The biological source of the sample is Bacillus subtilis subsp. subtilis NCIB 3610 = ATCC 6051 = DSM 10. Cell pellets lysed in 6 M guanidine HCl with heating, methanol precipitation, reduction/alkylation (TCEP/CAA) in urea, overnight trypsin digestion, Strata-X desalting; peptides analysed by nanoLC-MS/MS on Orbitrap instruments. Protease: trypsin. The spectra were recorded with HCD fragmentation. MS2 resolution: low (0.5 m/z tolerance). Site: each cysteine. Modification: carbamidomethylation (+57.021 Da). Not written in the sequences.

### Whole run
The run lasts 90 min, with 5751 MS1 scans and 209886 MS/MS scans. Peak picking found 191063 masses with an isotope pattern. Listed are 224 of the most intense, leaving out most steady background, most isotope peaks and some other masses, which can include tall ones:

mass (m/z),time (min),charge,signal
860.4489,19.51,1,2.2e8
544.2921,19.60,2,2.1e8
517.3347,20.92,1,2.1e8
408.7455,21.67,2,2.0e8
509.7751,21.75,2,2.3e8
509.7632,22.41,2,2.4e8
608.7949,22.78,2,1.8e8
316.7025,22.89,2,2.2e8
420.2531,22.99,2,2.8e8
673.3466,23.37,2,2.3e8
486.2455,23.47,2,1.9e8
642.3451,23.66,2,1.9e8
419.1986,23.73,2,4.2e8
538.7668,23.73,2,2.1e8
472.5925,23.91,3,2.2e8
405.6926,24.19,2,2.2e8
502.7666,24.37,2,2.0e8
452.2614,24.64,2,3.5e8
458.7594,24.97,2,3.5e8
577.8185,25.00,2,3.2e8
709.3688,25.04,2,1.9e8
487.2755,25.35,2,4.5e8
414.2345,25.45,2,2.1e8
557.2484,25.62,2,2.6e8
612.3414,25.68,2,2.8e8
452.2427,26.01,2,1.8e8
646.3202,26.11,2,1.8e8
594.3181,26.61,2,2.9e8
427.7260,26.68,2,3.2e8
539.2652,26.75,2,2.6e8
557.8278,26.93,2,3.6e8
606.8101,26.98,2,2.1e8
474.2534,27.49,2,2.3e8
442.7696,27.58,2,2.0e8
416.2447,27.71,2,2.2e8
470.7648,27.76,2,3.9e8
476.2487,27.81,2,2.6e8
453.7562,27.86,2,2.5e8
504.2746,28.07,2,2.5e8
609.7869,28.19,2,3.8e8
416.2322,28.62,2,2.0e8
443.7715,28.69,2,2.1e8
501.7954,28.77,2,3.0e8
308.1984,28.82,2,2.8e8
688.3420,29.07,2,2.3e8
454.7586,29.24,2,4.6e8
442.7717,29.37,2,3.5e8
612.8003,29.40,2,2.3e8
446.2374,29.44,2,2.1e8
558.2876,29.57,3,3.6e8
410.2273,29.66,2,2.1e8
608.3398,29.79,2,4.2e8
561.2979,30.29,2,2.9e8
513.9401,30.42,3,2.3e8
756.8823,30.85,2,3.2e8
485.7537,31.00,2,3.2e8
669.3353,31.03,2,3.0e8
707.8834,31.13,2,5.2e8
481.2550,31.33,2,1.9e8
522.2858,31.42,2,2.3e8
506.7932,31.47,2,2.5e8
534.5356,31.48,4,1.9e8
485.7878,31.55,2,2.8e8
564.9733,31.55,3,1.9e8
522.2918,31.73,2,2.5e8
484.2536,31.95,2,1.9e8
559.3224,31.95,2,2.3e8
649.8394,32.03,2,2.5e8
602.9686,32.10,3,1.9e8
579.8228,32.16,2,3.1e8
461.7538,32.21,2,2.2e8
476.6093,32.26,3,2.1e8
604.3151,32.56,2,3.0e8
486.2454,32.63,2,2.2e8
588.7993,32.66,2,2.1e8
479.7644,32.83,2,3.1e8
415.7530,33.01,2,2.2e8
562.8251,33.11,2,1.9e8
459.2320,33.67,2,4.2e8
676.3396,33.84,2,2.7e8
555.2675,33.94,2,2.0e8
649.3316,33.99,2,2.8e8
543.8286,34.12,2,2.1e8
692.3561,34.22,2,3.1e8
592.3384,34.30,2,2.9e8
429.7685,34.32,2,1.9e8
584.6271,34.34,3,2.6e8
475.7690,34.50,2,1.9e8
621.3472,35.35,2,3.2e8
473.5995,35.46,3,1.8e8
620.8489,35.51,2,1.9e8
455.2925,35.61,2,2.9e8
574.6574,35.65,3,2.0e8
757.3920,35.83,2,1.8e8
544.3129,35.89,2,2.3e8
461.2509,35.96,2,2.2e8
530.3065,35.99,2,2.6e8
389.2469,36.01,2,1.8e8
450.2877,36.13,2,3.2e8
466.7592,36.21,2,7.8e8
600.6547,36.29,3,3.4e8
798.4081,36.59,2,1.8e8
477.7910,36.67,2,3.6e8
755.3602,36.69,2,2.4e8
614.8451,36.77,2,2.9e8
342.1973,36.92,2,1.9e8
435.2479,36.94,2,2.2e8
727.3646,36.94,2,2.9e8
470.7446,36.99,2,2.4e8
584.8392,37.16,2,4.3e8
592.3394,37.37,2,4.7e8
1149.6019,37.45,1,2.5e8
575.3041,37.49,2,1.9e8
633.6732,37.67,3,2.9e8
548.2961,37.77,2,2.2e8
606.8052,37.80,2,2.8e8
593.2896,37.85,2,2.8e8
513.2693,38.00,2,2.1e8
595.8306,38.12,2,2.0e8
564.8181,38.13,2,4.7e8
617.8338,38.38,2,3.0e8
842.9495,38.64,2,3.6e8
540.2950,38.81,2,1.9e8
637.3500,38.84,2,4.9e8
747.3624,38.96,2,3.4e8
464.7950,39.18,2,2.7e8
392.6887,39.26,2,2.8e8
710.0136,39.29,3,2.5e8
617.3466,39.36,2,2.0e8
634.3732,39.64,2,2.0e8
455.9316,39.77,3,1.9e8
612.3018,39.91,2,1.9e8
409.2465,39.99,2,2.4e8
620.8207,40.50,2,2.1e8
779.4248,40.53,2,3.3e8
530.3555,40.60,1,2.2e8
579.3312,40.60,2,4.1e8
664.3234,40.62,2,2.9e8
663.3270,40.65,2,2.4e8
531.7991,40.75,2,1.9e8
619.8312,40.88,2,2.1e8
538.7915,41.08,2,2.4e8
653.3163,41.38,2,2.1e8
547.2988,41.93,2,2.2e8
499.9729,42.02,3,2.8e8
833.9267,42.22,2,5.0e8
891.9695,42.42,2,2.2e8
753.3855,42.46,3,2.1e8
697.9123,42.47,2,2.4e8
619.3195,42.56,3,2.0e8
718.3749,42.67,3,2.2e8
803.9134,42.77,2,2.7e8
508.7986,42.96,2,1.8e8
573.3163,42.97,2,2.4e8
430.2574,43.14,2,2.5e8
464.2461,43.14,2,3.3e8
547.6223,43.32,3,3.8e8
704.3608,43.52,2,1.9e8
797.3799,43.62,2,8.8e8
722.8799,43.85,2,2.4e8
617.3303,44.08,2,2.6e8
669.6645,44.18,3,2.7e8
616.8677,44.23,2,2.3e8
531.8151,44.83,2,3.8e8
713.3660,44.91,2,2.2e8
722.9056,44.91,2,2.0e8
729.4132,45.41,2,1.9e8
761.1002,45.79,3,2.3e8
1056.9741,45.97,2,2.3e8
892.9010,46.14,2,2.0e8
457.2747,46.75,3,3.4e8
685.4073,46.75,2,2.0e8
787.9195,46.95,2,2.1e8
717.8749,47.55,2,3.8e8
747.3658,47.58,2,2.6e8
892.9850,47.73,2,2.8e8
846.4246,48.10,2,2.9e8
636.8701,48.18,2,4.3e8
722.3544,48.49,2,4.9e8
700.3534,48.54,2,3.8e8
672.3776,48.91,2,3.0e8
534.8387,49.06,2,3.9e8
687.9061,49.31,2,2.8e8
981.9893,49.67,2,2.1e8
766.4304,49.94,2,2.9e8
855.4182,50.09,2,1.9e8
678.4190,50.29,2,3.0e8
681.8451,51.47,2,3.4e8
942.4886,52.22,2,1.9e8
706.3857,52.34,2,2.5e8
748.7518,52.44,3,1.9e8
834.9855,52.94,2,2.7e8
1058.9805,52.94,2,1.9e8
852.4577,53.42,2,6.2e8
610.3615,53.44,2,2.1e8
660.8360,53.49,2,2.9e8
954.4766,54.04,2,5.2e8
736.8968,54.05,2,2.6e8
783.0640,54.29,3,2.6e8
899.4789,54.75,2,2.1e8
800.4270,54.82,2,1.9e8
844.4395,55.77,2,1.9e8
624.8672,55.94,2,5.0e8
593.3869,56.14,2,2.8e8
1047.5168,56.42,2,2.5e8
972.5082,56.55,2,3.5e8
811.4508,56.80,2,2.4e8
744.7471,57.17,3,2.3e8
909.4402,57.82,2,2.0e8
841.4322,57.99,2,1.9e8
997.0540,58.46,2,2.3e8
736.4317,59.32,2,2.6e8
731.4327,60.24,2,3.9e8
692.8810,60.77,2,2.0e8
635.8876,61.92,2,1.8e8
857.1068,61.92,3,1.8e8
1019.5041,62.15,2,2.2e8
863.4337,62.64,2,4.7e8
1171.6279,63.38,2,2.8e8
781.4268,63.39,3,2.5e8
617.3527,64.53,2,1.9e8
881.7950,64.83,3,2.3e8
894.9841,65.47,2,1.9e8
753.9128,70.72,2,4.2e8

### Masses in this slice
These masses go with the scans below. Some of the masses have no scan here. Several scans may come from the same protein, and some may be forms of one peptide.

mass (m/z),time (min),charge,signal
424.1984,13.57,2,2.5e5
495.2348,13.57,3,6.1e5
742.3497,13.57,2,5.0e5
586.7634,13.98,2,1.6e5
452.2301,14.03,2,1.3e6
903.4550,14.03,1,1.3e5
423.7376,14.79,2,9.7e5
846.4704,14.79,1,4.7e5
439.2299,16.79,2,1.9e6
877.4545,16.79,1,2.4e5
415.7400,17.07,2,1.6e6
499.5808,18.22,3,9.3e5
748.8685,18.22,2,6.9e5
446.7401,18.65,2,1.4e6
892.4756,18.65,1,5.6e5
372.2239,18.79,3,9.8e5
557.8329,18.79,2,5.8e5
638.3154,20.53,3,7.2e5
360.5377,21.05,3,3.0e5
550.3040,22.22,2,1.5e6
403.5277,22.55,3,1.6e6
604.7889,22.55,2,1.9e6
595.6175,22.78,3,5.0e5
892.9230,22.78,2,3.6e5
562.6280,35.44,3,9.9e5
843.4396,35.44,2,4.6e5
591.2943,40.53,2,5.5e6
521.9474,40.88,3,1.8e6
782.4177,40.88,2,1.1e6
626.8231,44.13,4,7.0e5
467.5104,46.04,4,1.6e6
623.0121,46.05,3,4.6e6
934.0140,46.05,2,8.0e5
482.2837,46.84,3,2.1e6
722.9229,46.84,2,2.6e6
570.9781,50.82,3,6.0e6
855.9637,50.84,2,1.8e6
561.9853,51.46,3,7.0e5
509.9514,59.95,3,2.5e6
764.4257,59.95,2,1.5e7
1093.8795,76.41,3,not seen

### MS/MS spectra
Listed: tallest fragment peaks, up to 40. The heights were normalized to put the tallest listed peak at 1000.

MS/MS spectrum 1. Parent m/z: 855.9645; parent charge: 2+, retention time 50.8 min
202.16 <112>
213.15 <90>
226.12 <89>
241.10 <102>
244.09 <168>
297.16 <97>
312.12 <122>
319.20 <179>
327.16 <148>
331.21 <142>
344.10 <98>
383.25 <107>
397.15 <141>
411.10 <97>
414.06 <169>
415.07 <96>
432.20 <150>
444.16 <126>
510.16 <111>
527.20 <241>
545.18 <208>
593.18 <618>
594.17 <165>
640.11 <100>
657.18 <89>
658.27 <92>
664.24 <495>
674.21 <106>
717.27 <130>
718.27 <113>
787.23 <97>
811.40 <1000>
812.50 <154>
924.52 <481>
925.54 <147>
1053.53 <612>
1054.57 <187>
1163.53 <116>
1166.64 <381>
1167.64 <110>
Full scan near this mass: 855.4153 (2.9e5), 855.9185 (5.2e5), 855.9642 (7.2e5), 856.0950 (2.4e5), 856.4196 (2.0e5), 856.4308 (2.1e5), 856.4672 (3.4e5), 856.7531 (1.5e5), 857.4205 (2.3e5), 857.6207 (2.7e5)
Peak annotations: {"312.12": "y2", "383.25": "y3", "593.18": "y5", "664.24": "y6", "811.40": "y7", "924.52": "y8", "1053.53": "y9", "1166.64": "y10", "444.16": "b4", "545.18": "b5", "658.27": "b6", "787.23": "b7", "297.16": "b3-H2O", "527.20": "b5-H2O", "594.17": "y5 13C", "812.50": "y7 13C", "925.54": "y8 13C", "1054.57": "y9 13C", "1167.64": "y10 13C"}
Leading candidate: ISNETLEIFAPLAHR (0.99)

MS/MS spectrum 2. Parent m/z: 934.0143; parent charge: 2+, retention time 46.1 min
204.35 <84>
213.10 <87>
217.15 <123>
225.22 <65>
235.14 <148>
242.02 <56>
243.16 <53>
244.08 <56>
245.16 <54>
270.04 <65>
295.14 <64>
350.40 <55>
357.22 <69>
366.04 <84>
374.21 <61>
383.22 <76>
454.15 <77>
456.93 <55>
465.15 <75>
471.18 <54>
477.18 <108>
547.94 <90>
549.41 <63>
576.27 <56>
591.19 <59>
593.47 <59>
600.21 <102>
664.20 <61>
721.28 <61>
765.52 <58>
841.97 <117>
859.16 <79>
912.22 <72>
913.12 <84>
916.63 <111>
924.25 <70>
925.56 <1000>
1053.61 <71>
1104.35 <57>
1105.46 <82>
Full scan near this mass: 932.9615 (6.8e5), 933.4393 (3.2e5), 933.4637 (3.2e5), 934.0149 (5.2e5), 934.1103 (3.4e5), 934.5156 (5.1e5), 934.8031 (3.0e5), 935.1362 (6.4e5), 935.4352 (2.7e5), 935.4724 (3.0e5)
Against scan 1, the neutral mass is about 156.10 Da heavier. Shared peaks include that scan's y3, y6 and y9. Moved by the same mass: scan 1's b4 to 600.21 (b5 here).
Peak annotations: {"383.22": "y3", "664.20": "y6", "1053.61": "y9", "270.04": "b2", "357.22": "b3", "471.18": "b4", "600.21": "b5", "295.14": "y2-NH3", "366.04": "y3-NH3", "576.27": "y5-NH3", "454.15": "b4-NH3", "242.02": "a2"}
Leading candidate: RISNETLEIFAPLAHR (0.99)

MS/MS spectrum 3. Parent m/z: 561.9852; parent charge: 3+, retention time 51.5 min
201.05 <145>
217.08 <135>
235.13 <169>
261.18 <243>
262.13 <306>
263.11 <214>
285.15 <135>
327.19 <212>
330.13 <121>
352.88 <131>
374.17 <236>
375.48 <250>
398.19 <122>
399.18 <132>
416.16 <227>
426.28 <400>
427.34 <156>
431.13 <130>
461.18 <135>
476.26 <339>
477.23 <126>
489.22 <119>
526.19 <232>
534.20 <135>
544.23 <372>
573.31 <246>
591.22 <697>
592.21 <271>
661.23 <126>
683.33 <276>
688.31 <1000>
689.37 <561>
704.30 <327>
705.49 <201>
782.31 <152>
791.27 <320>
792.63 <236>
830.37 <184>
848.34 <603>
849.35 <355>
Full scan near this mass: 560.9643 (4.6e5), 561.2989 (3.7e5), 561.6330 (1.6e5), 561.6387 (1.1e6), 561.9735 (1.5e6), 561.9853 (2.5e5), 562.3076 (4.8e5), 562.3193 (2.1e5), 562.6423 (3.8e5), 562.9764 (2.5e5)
Peak annotations: nothing assigned
Leading candidate: unassigned

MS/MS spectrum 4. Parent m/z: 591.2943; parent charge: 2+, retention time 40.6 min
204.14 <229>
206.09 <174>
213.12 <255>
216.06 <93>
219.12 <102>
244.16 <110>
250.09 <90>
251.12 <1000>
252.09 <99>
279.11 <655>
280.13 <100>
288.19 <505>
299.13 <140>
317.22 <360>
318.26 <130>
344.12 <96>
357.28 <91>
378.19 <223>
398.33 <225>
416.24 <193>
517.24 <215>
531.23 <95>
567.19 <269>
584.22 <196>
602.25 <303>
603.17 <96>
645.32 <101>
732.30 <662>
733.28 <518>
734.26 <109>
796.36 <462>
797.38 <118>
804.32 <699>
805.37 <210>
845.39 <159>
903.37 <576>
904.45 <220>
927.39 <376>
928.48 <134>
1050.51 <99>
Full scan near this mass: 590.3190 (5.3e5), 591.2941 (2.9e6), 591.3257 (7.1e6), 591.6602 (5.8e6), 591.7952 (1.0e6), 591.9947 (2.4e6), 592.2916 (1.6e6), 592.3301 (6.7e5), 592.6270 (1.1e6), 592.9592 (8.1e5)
Peak annotations: {"288.19": "y2", "531.23": "y4", "602.25": "y5", "733.28": "y6", "804.32": "y7", "903.37": "y8", "1050.51": "y9", "279.11": "b2", "378.19": "b3", "584.22": "y5-H2O", "251.12": "a2", "603.17": "y5 13C", "734.26": "y6 13C", "805.37": "y7 13C", "904.45": "y8 13C"}
Leading candidate: MFVAMAQDIR (0.99)

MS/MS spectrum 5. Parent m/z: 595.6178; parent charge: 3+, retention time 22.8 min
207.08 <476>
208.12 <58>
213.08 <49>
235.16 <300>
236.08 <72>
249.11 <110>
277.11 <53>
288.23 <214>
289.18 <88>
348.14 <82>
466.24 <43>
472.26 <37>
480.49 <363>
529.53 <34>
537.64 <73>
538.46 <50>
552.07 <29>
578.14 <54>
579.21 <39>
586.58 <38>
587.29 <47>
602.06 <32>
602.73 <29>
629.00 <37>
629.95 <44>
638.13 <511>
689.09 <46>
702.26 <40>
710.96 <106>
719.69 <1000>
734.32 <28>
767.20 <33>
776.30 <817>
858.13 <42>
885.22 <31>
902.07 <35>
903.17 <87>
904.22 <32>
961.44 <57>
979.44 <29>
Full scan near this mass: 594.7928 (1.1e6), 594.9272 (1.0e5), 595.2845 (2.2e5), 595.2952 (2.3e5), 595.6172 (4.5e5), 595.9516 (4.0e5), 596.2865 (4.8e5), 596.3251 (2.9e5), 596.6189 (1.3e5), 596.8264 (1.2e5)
Peak annotations: {"466.24": "y3", "480.49": "y7(2+)", "638.13": "y10(2+)", "719.69": "y11(2+)", "776.30": "y12(2+)", "235.16": "b2", "348.14": "b3", "578.14": "y4-NH3", "734.32": "y5-NH3", "207.08": "a2"}
Leading candidate: AYLYAEDAHREQYR (0.99)

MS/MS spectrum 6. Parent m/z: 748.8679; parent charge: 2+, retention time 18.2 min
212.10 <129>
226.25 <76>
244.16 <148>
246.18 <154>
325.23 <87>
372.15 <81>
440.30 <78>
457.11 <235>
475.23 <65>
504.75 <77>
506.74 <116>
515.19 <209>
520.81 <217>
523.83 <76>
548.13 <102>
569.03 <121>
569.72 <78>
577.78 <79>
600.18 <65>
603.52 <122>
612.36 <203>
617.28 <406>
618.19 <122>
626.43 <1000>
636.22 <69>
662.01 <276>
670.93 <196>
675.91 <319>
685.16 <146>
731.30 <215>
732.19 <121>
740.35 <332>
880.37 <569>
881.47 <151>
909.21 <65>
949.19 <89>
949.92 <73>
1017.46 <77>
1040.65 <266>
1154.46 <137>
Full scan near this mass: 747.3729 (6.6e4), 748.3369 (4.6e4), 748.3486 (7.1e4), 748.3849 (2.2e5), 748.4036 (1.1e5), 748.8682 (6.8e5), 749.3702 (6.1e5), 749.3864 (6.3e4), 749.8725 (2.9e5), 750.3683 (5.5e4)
Peak annotations: {"246.18": "y2", "457.11": "y4", "617.28": "y5", "1017.46": "y8", "1154.46": "y9", "577.78": "y9(2+)", "670.93": "y11(2+)", "244.16": "b3", "636.22": "b6", "880.37": "b8", "1040.65": "b9", "520.81": "b9(2+)", "626.43": "b11(2+)", "675.91": "b12(2+)", "440.30": "y4-NH3", "600.18": "y5-NH3", "662.01": "y11-H2O(2+)", "226.25": "b3-H2O", "325.23": "b4-H2O", "618.19": "y5 13C", "881.47": "b8 13C"}
Leading candidate: GVSVHREDCPNVK (0.99)

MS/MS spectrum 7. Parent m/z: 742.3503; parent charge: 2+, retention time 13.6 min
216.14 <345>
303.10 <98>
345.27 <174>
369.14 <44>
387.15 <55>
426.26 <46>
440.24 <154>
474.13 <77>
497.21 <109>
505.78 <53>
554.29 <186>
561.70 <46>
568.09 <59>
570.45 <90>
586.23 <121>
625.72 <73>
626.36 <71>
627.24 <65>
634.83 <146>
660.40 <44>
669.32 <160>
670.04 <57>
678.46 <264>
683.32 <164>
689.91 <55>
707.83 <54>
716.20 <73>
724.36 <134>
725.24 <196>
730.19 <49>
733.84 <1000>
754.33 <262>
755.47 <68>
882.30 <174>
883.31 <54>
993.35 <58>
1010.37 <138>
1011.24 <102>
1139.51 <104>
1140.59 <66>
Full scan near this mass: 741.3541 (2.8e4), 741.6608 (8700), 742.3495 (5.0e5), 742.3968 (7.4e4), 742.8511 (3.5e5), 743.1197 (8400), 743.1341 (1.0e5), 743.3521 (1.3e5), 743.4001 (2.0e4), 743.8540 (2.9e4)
Peak annotations: {"303.10": "y2", "440.24": "y3", "554.29": "y4", "683.32": "y5", "754.33": "y6", "882.30": "y7", "1010.37": "y8", "505.78": "y8(2+)", "1139.51": "y9", "570.45": "y9(2+)", "634.83": "y10(2+)", "216.14": "b2", "345.27": "b3", "474.13": "b4", "730.19": "b6", "669.32": "b11(2+)", "625.72": "y10-H2O(2+)", "689.91": "y11-H2O(2+)", "755.47": "y6 13C", "883.31": "y7 13C", "1011.24": "y8 13C", "1140.59": "y9 13C"}
Leading candidate: SQEEQQAENHRK (0.99)

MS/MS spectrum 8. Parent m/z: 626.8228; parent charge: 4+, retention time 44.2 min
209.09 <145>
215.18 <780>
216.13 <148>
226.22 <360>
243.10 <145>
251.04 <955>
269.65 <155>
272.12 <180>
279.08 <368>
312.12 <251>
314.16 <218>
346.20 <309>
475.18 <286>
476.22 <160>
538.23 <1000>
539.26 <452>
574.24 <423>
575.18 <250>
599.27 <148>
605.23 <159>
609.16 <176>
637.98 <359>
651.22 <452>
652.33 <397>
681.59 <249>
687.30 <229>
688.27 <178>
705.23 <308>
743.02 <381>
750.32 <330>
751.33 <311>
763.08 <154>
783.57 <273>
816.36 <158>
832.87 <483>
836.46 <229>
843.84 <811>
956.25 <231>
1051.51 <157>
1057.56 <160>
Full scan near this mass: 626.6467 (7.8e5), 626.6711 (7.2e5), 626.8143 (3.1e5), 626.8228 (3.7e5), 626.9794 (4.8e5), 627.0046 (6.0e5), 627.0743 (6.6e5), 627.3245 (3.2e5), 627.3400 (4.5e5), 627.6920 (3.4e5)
Peak annotations: {"843.84": "y15(2+)", "956.25": "y17(2+)", "637.98": "y17(3+)", "681.59": "y18(3+)", "705.23": "y19(3+)", "743.02": "y20(3+)", "279.08": "b2", "226.22": "y2-H2O", "251.04": "a2"}
Leading candidate: DYIAMPKPNMYQSLHTTVIGPK (0.90)

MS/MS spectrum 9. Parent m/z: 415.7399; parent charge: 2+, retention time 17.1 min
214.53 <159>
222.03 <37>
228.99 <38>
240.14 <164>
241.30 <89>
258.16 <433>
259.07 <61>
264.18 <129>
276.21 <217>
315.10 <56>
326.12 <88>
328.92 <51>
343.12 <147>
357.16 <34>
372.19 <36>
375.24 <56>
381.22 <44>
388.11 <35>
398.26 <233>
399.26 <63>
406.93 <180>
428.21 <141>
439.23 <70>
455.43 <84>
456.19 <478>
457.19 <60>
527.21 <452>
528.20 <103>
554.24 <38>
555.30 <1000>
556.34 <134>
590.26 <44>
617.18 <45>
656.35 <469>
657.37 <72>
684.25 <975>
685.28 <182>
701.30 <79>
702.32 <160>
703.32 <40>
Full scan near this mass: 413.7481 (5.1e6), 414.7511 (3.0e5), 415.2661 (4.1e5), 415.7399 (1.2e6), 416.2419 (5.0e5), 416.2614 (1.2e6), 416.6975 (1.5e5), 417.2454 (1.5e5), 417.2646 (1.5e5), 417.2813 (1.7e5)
Peak annotations: {"276.21": "y2", "375.24": "y3", "617.18": "y5", "343.12": "b3", "456.19": "b4", "555.30": "b5", "684.25": "b6", "258.16": "y2-H2O", "357.16": "y3-H2O", "326.12": "b3-NH3", "439.23": "b4-NH3", "315.10": "a3", "428.21": "a4", "406.93": "precursor-H2O(2+)", "457.19": "b4 13C", "556.34": "b5 13C", "685.28": "b6 13C"}
Leading candidate: GRELVEK (0.99)

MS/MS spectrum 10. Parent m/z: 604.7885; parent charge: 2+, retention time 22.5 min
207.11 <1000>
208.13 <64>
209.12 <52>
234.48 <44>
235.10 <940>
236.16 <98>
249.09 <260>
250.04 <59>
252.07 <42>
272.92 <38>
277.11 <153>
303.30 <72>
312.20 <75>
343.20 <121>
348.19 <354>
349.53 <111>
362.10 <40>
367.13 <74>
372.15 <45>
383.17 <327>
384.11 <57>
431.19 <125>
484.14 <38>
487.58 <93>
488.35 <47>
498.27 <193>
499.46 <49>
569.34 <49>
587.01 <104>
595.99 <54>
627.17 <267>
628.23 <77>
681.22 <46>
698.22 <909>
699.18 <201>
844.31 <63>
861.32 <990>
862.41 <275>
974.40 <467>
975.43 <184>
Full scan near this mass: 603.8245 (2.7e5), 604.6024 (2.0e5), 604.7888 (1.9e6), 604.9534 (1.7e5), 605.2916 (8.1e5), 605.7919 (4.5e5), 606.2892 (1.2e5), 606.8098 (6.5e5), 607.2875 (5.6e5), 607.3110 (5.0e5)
Compared with scan 5, this peptide measures about 576.27 Da lighter. Shared peaks include scan 5's b2 and b3. Moved by the same mass, divided by the ion's charge: scan 5's y10(2+) to 349.53 (y6(2+) here), y11(2+) to 431.19 (y7(2+) here).
Peak annotations: {"312.20": "y2", "383.17": "y3", "498.27": "y4", "627.17": "y5", "698.22": "y6", "349.53": "y6(2+)", "861.32": "y7", "431.19": "y7(2+)", "974.40": "y8", "487.58": "y8(2+)", "569.34": "y9(2+)", "235.10": "b2", "348.19": "b3", "681.22": "y6-NH3", "844.31": "y7-NH3", "207.11": "a2", "595.99": "precursor-H2O(2+)", "384.11": "y3 13C", "499.46": "y4 13C", "628.23": "y5 13C", "699.18": "y6 13C", "862.41": "y7 13C", "975.43": "y8 13C"}
Leading candidate: AYLYAEDAHR (0.99)

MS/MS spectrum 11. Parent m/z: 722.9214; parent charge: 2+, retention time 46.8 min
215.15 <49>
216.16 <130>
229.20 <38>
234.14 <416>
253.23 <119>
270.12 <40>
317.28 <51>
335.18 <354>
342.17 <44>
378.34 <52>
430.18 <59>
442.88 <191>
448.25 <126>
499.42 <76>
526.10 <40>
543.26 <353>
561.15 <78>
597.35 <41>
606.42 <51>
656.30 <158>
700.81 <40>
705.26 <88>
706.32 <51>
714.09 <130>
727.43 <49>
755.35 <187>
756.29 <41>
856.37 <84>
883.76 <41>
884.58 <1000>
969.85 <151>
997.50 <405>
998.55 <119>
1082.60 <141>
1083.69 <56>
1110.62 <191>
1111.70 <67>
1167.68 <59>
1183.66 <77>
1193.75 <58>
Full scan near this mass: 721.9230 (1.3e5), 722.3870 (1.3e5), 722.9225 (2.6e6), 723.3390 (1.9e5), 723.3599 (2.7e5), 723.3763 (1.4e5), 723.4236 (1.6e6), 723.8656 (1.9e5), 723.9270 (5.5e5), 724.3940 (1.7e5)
Peak annotations: {"234.14": "y2", "335.18": "y3", "448.25": "y4", "270.12": "b2", "543.26": "b5", "656.30": "b6", "755.35": "b7", "378.34": "b7(2+)", "884.58": "b8", "997.50": "b9", "499.42": "b9(2+)", "1110.62": "b10", "606.42": "b11(2+)", "216.16": "y2-H2O", "317.28": "y3-H2O", "430.18": "y4-H2O", "253.23": "b2-NH3", "526.10": "b5-NH3", "1193.75": "b11-H2O", "727.43": "a7", "856.37": "a8", "1082.60": "a10", "1183.66": "a11", "442.88": "b8(2+) or y8-H2O(2+)", "714.09": "precursor-H2O(2+)", "756.29": "b7 13C", "998.55": "b9 13C", "1111.70": "b10 13C"}
Leading candidate: LRTGDIVEILTSK (0.99)

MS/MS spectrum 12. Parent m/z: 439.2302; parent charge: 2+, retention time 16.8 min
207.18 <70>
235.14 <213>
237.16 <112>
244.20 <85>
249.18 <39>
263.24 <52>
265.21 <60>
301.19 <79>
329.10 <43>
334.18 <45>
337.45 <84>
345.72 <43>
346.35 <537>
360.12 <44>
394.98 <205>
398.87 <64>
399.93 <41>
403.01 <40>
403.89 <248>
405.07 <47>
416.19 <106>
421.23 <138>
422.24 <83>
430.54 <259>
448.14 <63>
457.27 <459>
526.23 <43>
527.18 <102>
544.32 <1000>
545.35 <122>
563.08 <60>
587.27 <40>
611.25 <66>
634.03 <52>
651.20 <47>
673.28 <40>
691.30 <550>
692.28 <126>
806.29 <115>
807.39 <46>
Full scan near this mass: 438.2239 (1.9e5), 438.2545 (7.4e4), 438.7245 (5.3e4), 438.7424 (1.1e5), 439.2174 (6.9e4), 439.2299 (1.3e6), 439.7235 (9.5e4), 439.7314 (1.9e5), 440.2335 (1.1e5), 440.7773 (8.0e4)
Peak annotations: {"244.20": "y2", "457.27": "y4", "544.32": "y5", "691.30": "y6", "346.35": "y6(2+)", "806.29": "y7", "403.89": "y7(2+)", "334.18": "b3", "421.23": "b4", "526.23": "y5-H2O", "527.18": "y5-NH3", "673.28": "y6-H2O", "403.01": "b4-H2O", "430.54": "precursor-H2O(2+)", "545.35": "y5 13C", "692.28": "y6 13C", "807.39": "y7 13C"}
Leading candidate: ADFSGRPK (0.99)

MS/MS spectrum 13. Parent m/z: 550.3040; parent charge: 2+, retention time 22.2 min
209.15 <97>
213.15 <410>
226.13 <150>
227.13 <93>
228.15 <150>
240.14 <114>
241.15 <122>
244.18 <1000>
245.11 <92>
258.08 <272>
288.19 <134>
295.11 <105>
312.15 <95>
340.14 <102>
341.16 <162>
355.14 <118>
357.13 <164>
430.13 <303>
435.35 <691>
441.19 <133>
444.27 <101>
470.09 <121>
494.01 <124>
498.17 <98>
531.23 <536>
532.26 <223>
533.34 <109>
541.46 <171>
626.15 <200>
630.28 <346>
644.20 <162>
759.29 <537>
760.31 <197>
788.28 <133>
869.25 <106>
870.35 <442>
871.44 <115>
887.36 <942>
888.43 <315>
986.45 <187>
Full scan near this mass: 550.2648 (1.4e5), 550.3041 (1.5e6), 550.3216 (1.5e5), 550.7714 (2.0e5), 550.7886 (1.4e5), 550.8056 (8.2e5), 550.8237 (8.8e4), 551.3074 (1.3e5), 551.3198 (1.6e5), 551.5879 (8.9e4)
Peak annotations: {"244.18": "y2", "430.13": "y4", "531.23": "y5", "630.28": "y6", "759.29": "y7", "887.36": "y8", "444.27": "y8(2+)", "986.45": "y9", "213.15": "b2", "341.16": "b3", "470.09": "b4", "226.13": "y2-H2O", "355.14": "y3-H2O", "870.35": "y8-NH3", "435.35": "y8-H2O(2+)", "541.46": "precursor-H2O(2+)", "532.26": "y5 13C", "760.31": "y7 13C", "871.44": "y8-NH3 13C", "888.43": "y8 13C"}
Leading candidate: IVQEVTGEPK (0.99)

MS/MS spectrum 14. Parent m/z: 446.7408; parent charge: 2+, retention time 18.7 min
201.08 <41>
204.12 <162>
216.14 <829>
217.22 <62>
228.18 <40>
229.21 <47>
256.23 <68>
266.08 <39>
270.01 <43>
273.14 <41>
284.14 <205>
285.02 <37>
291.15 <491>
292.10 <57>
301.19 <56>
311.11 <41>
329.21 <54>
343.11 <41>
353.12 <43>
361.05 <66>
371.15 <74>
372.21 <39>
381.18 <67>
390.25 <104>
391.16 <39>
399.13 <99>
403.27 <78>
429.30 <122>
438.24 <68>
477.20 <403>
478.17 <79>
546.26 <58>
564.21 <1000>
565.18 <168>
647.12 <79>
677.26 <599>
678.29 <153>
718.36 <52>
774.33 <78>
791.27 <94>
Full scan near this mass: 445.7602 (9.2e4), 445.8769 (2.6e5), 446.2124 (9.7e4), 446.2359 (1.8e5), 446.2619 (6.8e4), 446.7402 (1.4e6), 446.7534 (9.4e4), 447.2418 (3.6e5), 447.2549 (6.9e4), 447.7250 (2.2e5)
Peak annotations: {"204.12": "y2", "291.15": "y3", "390.25": "y4", "477.20": "y5", "564.21": "y6", "677.26": "y7", "791.27": "y8", "216.14": "b2", "329.21": "b3", "273.14": "y3-H2O", "546.26": "y6-H2O", "774.33": "y8-NH3", "311.11": "b3-H2O", "399.13": "b4-NH3", "301.19": "a3", "718.36": "a8", "391.16": "y4 13C", "478.17": "y5 13C", "565.18": "y6 13C", "678.29": "y7 13C"}
Leading candidate: TNISSVSGK (0.99)

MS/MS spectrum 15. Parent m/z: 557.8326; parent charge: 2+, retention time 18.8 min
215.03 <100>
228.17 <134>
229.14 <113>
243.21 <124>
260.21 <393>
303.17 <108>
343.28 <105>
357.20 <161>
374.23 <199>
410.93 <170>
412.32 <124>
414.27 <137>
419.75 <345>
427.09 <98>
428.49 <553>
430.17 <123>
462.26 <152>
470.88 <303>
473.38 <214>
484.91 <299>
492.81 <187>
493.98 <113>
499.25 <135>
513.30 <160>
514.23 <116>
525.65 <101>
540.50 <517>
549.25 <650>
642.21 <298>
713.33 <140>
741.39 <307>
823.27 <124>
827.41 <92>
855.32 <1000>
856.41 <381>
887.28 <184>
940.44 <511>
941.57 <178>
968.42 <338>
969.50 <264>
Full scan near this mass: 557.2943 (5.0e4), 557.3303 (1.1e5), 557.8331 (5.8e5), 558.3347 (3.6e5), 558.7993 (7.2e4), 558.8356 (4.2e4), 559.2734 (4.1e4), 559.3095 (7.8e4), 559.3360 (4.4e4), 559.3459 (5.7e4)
Peak annotations: {"260.21": "y2", "374.23": "y3", "473.38": "y4", "513.30": "b4", "642.21": "b5", "741.39": "b6", "855.32": "b7", "428.49": "b7(2+)", "968.42": "b8", "243.21": "y2-NH3", "357.20": "y3-NH3 or y6-H2O(2+)", "484.91": "b8(2+) or y8-H2O(2+)", "713.33": "y6-H2O or a6", "856.41": "b7 13C", "969.50": "b8 13C"}
Leading candidate: KRVEEVNIK (0.98)

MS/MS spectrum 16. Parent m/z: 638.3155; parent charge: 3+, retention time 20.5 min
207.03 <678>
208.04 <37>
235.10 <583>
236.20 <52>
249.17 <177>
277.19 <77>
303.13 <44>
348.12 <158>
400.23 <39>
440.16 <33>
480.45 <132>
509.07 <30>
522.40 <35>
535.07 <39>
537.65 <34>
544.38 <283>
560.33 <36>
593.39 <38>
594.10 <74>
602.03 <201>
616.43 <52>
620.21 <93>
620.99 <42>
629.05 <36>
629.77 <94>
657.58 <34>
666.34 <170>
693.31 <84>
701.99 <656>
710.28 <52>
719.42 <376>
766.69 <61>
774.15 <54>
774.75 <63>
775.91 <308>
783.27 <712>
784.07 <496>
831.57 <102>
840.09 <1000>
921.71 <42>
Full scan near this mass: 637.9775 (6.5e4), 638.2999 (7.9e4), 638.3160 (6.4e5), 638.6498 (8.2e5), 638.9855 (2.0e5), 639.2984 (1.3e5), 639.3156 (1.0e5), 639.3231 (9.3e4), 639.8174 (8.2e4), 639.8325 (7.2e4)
Compared with scan 5, the neutral mass is about 128.09 Da heavier. Recurring here: scan 5's b2 and b3. Shifted by that mass, divided by the ion's charge: scan 5's y3 to 594.10 (y4 here), y7(2+) to 544.38 (y8(2+) here), y10(2+) to 701.99 (y11(2+) here), y11(2+) to 783.27 (y12(2+) here), y12(2+) to 840.09 (y13(2+) here).
Peak annotations: {"303.13": "y2", "594.10": "y4", "544.38": "y8(2+)", "602.03": "y9(2+)", "666.34": "y10(2+)", "701.99": "y11(2+)", "783.27": "y12(2+)", "840.09": "y13(2+)", "560.33": "y13(3+)", "921.71": "y14(2+)", "235.10": "b2", "348.12": "b3", "207.03": "a2"}
Leading candidate: AYLYAEDAHREQYRK (0.99)

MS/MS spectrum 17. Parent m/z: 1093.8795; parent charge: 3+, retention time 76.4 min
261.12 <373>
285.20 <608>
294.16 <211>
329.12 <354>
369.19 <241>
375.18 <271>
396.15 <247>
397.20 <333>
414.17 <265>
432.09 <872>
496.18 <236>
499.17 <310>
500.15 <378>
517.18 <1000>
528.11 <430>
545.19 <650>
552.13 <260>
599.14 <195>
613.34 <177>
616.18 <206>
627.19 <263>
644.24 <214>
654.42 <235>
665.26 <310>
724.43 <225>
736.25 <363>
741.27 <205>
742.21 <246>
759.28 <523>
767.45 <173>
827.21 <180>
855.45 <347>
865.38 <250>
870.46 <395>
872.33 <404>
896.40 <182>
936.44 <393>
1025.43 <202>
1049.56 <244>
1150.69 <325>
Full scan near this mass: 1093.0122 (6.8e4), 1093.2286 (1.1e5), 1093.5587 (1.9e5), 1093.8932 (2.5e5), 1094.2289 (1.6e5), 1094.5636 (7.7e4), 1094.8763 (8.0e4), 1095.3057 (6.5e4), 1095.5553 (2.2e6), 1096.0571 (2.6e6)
Peak annotations: nothing assigned
Leading candidate: unassigned

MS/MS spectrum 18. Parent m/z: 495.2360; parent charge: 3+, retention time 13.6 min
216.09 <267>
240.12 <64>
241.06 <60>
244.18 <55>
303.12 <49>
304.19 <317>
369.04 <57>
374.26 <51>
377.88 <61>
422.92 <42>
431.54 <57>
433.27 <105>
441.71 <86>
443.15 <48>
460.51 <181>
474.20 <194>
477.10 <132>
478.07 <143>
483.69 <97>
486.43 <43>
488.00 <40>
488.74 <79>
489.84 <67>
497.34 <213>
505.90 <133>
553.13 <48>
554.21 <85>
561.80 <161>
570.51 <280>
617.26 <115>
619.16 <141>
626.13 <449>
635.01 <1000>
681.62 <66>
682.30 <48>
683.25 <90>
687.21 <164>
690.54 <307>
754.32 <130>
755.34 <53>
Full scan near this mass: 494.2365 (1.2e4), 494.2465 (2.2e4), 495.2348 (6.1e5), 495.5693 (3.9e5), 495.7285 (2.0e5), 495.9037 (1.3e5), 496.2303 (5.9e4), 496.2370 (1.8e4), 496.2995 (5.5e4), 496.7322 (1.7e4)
Same neutral mass as scan 7, in a different charge state and at about the same time. Recurring here: that scan's b4, y2, y4, y5, y6, y8(2+), y9(2+) and y10(2+).
Peak annotations: {"303.12": "y2", "554.21": "y4", "683.25": "y5", "754.32": "y6", "377.88": "y6(2+)", "441.71": "y7(2+)", "505.90": "y8(2+)", "570.51": "y9(2+)", "635.01": "y10(2+)", "216.09": "b2", "474.20": "b4", "755.34": "y6 13C"}
Leading candidate: SQEEQQAENHRK (0.99)

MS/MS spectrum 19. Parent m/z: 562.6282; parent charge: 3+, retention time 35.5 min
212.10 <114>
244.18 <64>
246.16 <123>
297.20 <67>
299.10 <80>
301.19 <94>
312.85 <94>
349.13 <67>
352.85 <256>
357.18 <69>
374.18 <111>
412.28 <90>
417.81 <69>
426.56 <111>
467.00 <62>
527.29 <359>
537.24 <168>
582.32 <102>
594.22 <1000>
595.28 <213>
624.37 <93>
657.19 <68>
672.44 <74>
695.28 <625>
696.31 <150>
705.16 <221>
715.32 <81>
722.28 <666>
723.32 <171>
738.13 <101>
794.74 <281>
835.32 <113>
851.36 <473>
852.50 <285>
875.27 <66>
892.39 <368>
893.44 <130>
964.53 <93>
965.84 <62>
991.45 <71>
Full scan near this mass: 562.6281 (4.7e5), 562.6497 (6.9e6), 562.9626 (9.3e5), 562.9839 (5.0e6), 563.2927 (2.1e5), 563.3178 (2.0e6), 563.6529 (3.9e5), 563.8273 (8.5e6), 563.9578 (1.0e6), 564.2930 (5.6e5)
Peak annotations: {"244.18": "y2", "301.19": "y3", "715.32": "y7", "426.56": "y8(2+)", "527.29": "y10(2+)", "672.44": "y12(2+)", "738.13": "y13(2+)", "794.74": "y14(2+)", "212.10": "b2", "537.24": "b9(2+)", "722.28": "b13(2+)", "349.13": "y7-H2O(2+)"}
Leading candidate: PNMYQSLHTTVIGPK (0.99)

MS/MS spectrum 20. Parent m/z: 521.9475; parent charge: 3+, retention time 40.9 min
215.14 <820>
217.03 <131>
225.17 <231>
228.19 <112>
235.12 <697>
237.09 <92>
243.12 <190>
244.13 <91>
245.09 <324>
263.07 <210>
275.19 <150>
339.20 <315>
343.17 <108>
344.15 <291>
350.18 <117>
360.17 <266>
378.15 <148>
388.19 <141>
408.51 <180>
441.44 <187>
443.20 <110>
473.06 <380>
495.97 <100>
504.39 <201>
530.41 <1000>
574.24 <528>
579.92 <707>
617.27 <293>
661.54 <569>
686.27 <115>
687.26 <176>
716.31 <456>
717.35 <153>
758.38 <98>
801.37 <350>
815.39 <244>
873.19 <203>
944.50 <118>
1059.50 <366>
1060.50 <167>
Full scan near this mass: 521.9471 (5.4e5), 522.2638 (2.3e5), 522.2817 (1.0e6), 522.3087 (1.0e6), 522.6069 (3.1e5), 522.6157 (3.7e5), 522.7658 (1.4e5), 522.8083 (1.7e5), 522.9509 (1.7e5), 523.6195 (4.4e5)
Peak annotations: {"275.19": "y2", "617.27": "y5", "716.31": "y6", "815.39": "y7", "408.51": "y7(2+)", "944.50": "y8", "473.06": "y8(2+)", "1059.50": "y9", "530.41": "y9(2+)", "579.92": "y10(2+)", "661.54": "y11(2+)", "441.44": "y11(3+)", "243.12": "b2", "388.19": "b3-H2O", "215.14": "a2", "378.15": "a3", "350.18": "y6-NH3(2+) or y6-H2O(2+)", "717.35": "y6 13C", "1060.50": "y9 13C"}
Leading candidate: ELYVDEVVNEVKK (0.99)

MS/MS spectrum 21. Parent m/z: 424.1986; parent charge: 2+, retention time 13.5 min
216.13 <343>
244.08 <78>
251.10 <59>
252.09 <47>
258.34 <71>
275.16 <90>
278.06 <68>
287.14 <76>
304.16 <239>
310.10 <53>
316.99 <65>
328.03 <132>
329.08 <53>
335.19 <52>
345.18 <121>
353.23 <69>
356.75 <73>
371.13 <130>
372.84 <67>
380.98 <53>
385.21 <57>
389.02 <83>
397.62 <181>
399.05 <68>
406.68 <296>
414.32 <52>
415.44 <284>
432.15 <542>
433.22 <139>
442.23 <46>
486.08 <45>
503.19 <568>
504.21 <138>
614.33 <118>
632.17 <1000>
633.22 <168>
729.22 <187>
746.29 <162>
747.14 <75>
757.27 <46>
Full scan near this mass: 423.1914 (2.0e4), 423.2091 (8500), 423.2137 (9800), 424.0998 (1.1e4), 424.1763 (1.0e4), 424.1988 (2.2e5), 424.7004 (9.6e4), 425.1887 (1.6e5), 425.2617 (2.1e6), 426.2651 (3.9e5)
Peak annotations: {"304.16": "y2", "432.15": "y3", "503.19": "y4", "632.17": "y5", "746.29": "y6", "216.13": "b2", "345.18": "b3", "287.14": "y2-NH3", "486.08": "y4-NH3", "614.33": "y5-H2O", "729.22": "y6-NH3", "328.03": "b3-NH3", "399.05": "b4-NH3", "415.44": "precursor-H2O(2+)", "433.22": "y3 13C", "504.21": "y4 13C", "633.22": "y5 13C", "747.14": "y6 13C"}
Leading candidate: TNEAQER (0.99)

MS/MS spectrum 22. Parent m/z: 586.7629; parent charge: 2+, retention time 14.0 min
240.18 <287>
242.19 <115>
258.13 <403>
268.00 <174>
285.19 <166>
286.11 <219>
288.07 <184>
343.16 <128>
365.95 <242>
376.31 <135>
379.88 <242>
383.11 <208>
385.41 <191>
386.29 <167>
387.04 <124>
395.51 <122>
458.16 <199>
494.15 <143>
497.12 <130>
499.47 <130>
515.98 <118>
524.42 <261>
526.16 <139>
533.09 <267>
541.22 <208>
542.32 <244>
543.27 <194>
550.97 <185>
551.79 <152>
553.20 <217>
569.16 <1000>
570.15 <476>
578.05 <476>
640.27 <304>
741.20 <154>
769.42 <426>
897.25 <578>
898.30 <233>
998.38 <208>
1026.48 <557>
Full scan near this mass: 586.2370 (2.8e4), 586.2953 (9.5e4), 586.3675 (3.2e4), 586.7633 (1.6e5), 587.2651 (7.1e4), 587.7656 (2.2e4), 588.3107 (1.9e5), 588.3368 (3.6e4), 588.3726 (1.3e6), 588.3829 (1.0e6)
Peak annotations: {"533.09": "y4", "268.00": "b2", "383.11": "b3", "640.27": "b5", "769.42": "b6", "897.25": "b7", "1026.48": "b8", "365.95": "b3-NH3", "494.15": "b4-NH3", "240.18": "a2", "258.13": "y2-H2O or y4-H2O(2+)", "578.05": "precursor-H2O(2+)", "898.30": "b7 13C"}
Leading candidate: (-17.03)-QRDQEEQEK (0.99)

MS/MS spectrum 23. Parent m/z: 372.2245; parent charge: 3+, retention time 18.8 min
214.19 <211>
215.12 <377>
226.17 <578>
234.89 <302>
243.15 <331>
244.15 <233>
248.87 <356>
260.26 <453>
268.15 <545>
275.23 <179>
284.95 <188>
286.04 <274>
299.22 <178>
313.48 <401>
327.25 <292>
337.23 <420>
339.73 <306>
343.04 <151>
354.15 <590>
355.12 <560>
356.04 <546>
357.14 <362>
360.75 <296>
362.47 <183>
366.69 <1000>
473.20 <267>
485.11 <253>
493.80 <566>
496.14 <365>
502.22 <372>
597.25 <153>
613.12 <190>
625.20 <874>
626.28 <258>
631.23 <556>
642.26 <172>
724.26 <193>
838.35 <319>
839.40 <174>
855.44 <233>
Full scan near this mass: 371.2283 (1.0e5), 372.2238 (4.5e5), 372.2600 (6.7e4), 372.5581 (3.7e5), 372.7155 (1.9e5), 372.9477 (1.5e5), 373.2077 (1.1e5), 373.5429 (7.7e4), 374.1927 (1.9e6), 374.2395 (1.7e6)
Same neutral mass as scan 15, in a different charge state and at about the same time. Recurring here: that scan's b5, b7, y2 and y4.
Peak annotations: {"260.26": "y2", "473.20": "y4", "493.80": "y8(2+)", "642.26": "b5", "215.12": "b5(3+)", "855.44": "b7", "286.04": "b7(3+)", "362.47": "b6-H2O(2+)", "485.11": "b8(2+) or y8-H2O(2+)"}
Leading candidate: KRVEEVNIK (0.98)

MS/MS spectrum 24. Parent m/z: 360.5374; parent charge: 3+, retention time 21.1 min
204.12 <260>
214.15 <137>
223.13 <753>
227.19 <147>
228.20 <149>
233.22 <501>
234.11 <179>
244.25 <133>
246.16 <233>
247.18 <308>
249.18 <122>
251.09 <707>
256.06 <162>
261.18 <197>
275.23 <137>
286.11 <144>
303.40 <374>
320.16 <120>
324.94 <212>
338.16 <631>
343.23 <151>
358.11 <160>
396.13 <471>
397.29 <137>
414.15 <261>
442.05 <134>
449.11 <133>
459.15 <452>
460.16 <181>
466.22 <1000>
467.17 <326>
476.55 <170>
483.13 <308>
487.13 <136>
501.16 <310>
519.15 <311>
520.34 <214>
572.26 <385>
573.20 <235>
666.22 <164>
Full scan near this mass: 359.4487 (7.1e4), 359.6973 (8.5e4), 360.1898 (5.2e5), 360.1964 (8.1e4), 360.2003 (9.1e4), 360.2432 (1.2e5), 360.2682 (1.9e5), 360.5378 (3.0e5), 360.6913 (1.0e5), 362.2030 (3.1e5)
Peak annotations: {"466.22": "y3", "414.15": "b3", "501.16": "b4", "286.11": "y2-NH3", "396.13": "b3-H2O", "223.13": "a2", "251.09": "b2 or b4(2+)", "397.29": "b3-H2O 13C"}
Leading candidate: HIYSIYRK (0.99)

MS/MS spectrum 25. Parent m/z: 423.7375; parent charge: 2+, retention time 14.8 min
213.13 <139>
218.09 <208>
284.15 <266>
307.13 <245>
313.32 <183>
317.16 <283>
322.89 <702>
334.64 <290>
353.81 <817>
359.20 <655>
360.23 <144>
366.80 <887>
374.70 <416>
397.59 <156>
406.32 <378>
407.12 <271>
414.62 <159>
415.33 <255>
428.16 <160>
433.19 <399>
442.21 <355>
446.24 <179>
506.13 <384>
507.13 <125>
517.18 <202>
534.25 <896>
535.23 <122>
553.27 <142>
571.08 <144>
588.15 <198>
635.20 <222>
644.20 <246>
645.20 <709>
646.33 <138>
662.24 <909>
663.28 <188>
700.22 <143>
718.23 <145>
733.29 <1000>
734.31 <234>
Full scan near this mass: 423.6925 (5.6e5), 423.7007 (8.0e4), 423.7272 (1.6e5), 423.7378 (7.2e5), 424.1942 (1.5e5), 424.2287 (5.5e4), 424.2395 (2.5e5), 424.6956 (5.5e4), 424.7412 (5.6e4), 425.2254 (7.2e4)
Peak annotations: {"218.09": "y2", "433.19": "y4", "534.25": "y5", "662.24": "y6", "733.29": "y7", "700.22": "b7", "517.18": "y5-NH3", "414.62": "precursor-H2O(2+)", "535.23": "y5 13C", "663.28": "y6 13C", "734.31": "y7 13C"}
Leading candidate: LAQTSQAK (0.99)

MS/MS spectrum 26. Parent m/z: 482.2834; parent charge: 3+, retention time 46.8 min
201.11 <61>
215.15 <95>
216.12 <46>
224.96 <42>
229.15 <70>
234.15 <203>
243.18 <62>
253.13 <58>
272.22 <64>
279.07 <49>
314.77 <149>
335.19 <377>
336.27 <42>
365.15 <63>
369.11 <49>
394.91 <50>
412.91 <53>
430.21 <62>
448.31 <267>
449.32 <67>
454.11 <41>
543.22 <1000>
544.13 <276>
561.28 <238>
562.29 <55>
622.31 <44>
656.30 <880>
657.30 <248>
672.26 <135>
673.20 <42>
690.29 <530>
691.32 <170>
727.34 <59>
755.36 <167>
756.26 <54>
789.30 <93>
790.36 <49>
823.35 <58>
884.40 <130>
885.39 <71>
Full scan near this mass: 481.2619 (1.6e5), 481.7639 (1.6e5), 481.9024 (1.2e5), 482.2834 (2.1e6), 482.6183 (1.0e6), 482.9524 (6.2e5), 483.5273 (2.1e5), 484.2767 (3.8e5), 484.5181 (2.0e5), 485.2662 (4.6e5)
Same neutral mass as scan 11, at another charge and at about the same time. The peaks in common include scan 11's b5, b6, b7, b8, y2, y3 and y4.
Peak annotations: {"234.15": "y2", "335.19": "y3", "448.31": "y4", "561.28": "y5", "690.29": "y6", "789.30": "y7", "543.22": "b5", "656.30": "b6", "755.36": "b7", "884.40": "b8", "430.21": "y4-H2O", "253.13": "b2-NH3", "369.11": "b7-H2O(2+)", "449.32": "y4 13C", "544.13": "b5 13C", "562.29": "y5 13C", "657.30": "b6 13C", "691.32": "y6 13C", "756.26": "b7 13C", "790.36": "y7 13C", "885.39": "b8 13C"}
Leading candidate: LRTGDIVEILTSK (0.99)

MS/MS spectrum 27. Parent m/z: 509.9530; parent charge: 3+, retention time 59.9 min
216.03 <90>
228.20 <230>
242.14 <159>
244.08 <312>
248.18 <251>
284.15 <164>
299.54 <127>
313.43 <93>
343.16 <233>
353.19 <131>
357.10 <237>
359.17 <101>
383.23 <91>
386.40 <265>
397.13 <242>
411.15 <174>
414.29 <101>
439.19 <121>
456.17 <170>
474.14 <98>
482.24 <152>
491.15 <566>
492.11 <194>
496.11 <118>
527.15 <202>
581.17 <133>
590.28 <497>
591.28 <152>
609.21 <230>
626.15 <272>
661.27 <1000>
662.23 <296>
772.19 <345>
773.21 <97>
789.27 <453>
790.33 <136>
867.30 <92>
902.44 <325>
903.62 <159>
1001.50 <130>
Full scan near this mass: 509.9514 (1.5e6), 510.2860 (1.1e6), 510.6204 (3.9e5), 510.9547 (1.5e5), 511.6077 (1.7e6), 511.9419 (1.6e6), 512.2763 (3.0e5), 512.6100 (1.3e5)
Peak annotations: {"248.18": "y2", "491.15": "y4", "590.28": "y5", "661.27": "y6", "789.27": "y7", "902.44": "y8", "1001.50": "y9", "284.15": "b3", "527.15": "b5", "626.15": "b6", "867.30": "b8", "359.17": "y3-H2O", "474.14": "y4-NH3", "609.21": "b6-NH3", "492.11": "y4 13C", "591.28": "y5 13C", "662.23": "y6 13C", "790.33": "y7 13C", "903.62": "y8 13C"}
Leading candidate: GLLNEVLQAVNETK (0.99)

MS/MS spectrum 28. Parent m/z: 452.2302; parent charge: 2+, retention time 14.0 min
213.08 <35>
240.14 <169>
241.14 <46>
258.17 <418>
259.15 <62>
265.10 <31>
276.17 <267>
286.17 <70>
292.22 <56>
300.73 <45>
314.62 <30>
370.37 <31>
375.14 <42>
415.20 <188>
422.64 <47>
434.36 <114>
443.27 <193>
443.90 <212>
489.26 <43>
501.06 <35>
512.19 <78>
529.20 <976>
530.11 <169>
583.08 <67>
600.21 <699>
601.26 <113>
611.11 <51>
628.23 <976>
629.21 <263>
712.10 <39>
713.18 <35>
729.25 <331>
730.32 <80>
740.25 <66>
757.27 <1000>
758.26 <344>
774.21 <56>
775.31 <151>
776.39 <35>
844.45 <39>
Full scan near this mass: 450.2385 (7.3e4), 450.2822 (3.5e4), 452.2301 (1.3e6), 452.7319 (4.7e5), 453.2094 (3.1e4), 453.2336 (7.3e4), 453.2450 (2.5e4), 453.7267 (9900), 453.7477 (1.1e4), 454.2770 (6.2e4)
Peak annotations: {"276.17": "y2", "375.14": "y3", "489.26": "y4", "286.17": "b2", "415.20": "b3", "529.20": "b4", "628.23": "b5", "757.27": "b6", "512.19": "b4-NH3", "740.25": "b6-NH3", "258.17": "a2", "443.27": "precursor-H2O(2+)", "530.11": "b4 13C", "629.21": "b5 13C", "758.26": "b6 13C"}
Leading candidate: REENVEK (0.99)

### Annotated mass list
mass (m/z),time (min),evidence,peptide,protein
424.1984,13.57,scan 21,TNEAQER,relA
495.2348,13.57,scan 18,SQEEQQAENHRK,relA
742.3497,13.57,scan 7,SQEEQQAENHRK,relA
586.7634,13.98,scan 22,(-17.03)-QRDQEEQEK,relA
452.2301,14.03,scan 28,REENVEK,relA
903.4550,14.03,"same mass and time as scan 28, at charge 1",REENVEK,relA
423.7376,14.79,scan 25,LAQTSQAK,relA
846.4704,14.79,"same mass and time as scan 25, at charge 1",LAQTSQAK,relA
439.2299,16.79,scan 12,ADFSGRPK,relA
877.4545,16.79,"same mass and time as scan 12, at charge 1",ADFSGRPK,relA
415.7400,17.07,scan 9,GRELVEK,relA
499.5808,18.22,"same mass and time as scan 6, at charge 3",GVSVHREDCPNVK,relA
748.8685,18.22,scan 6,GVSVHREDCPNVK,relA
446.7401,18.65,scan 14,TNISSVSGK,relA
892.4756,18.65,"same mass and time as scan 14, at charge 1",TNISSVSGK,relA
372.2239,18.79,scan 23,KRVEEVNIK,relA
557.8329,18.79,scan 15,KRVEEVNIK,relA
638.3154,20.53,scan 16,AYLYAEDAHREQYRK,relA
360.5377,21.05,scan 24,HIYSIYRK,relA
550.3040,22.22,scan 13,IVQEVTGEPK,relA
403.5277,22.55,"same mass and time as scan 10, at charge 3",AYLYAEDAHR,relA
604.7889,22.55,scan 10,AYLYAEDAHR,relA
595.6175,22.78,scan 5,AYLYAEDAHREQYR,relA
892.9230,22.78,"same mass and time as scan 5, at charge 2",AYLYAEDAHREQYR,relA
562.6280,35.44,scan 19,PNMYQSLHTTVIGPK,relA
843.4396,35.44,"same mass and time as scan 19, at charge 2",PNMYQSLHTTVIGPK,relA
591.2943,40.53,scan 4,MFVAMAQDIR,relA
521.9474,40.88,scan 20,ELYVDEVVNEVKK,relA
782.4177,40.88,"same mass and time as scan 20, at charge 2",ELYVDEVVNEVKK,relA
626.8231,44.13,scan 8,DYIAMPKPNMYQSLHTTVIGPK,relA
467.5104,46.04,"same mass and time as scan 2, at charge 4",RISNETLEIFAPLAHR,relA
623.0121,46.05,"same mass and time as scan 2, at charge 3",RISNETLEIFAPLAHR,relA
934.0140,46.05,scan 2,RISNETLEIFAPLAHR,relA
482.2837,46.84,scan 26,LRTGDIVEILTSK,relA
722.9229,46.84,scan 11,LRTGDIVEILTSK,relA
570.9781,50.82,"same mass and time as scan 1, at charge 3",ISNETLEIFAPLAHR,relA
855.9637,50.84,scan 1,ISNETLEIFAPLAHR,relA
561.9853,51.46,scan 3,unlabelled,-
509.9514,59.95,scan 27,GLLNEVLQAVNETK,relA
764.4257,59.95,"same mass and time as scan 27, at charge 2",GLLNEVLQAVNETK,relA
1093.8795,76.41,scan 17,unlabelled,-

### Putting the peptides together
- Scans 1, 2, 4, 5, 6, 7, 8, 9, 10, 11, 12, 13, 14, 15, 16, 18, 19, 20, 21, 22, 23, 24, 25, 26, 27 and 28: 23 peptides of GTP pyrophosphokinase (relA, O54408). These scans cover residues 31-45, 115-136, 162-177, 215-251, 298-319, 443-455, 467-474, 486-499, 557-575, 620-639 and 670-692 of its 734 residues.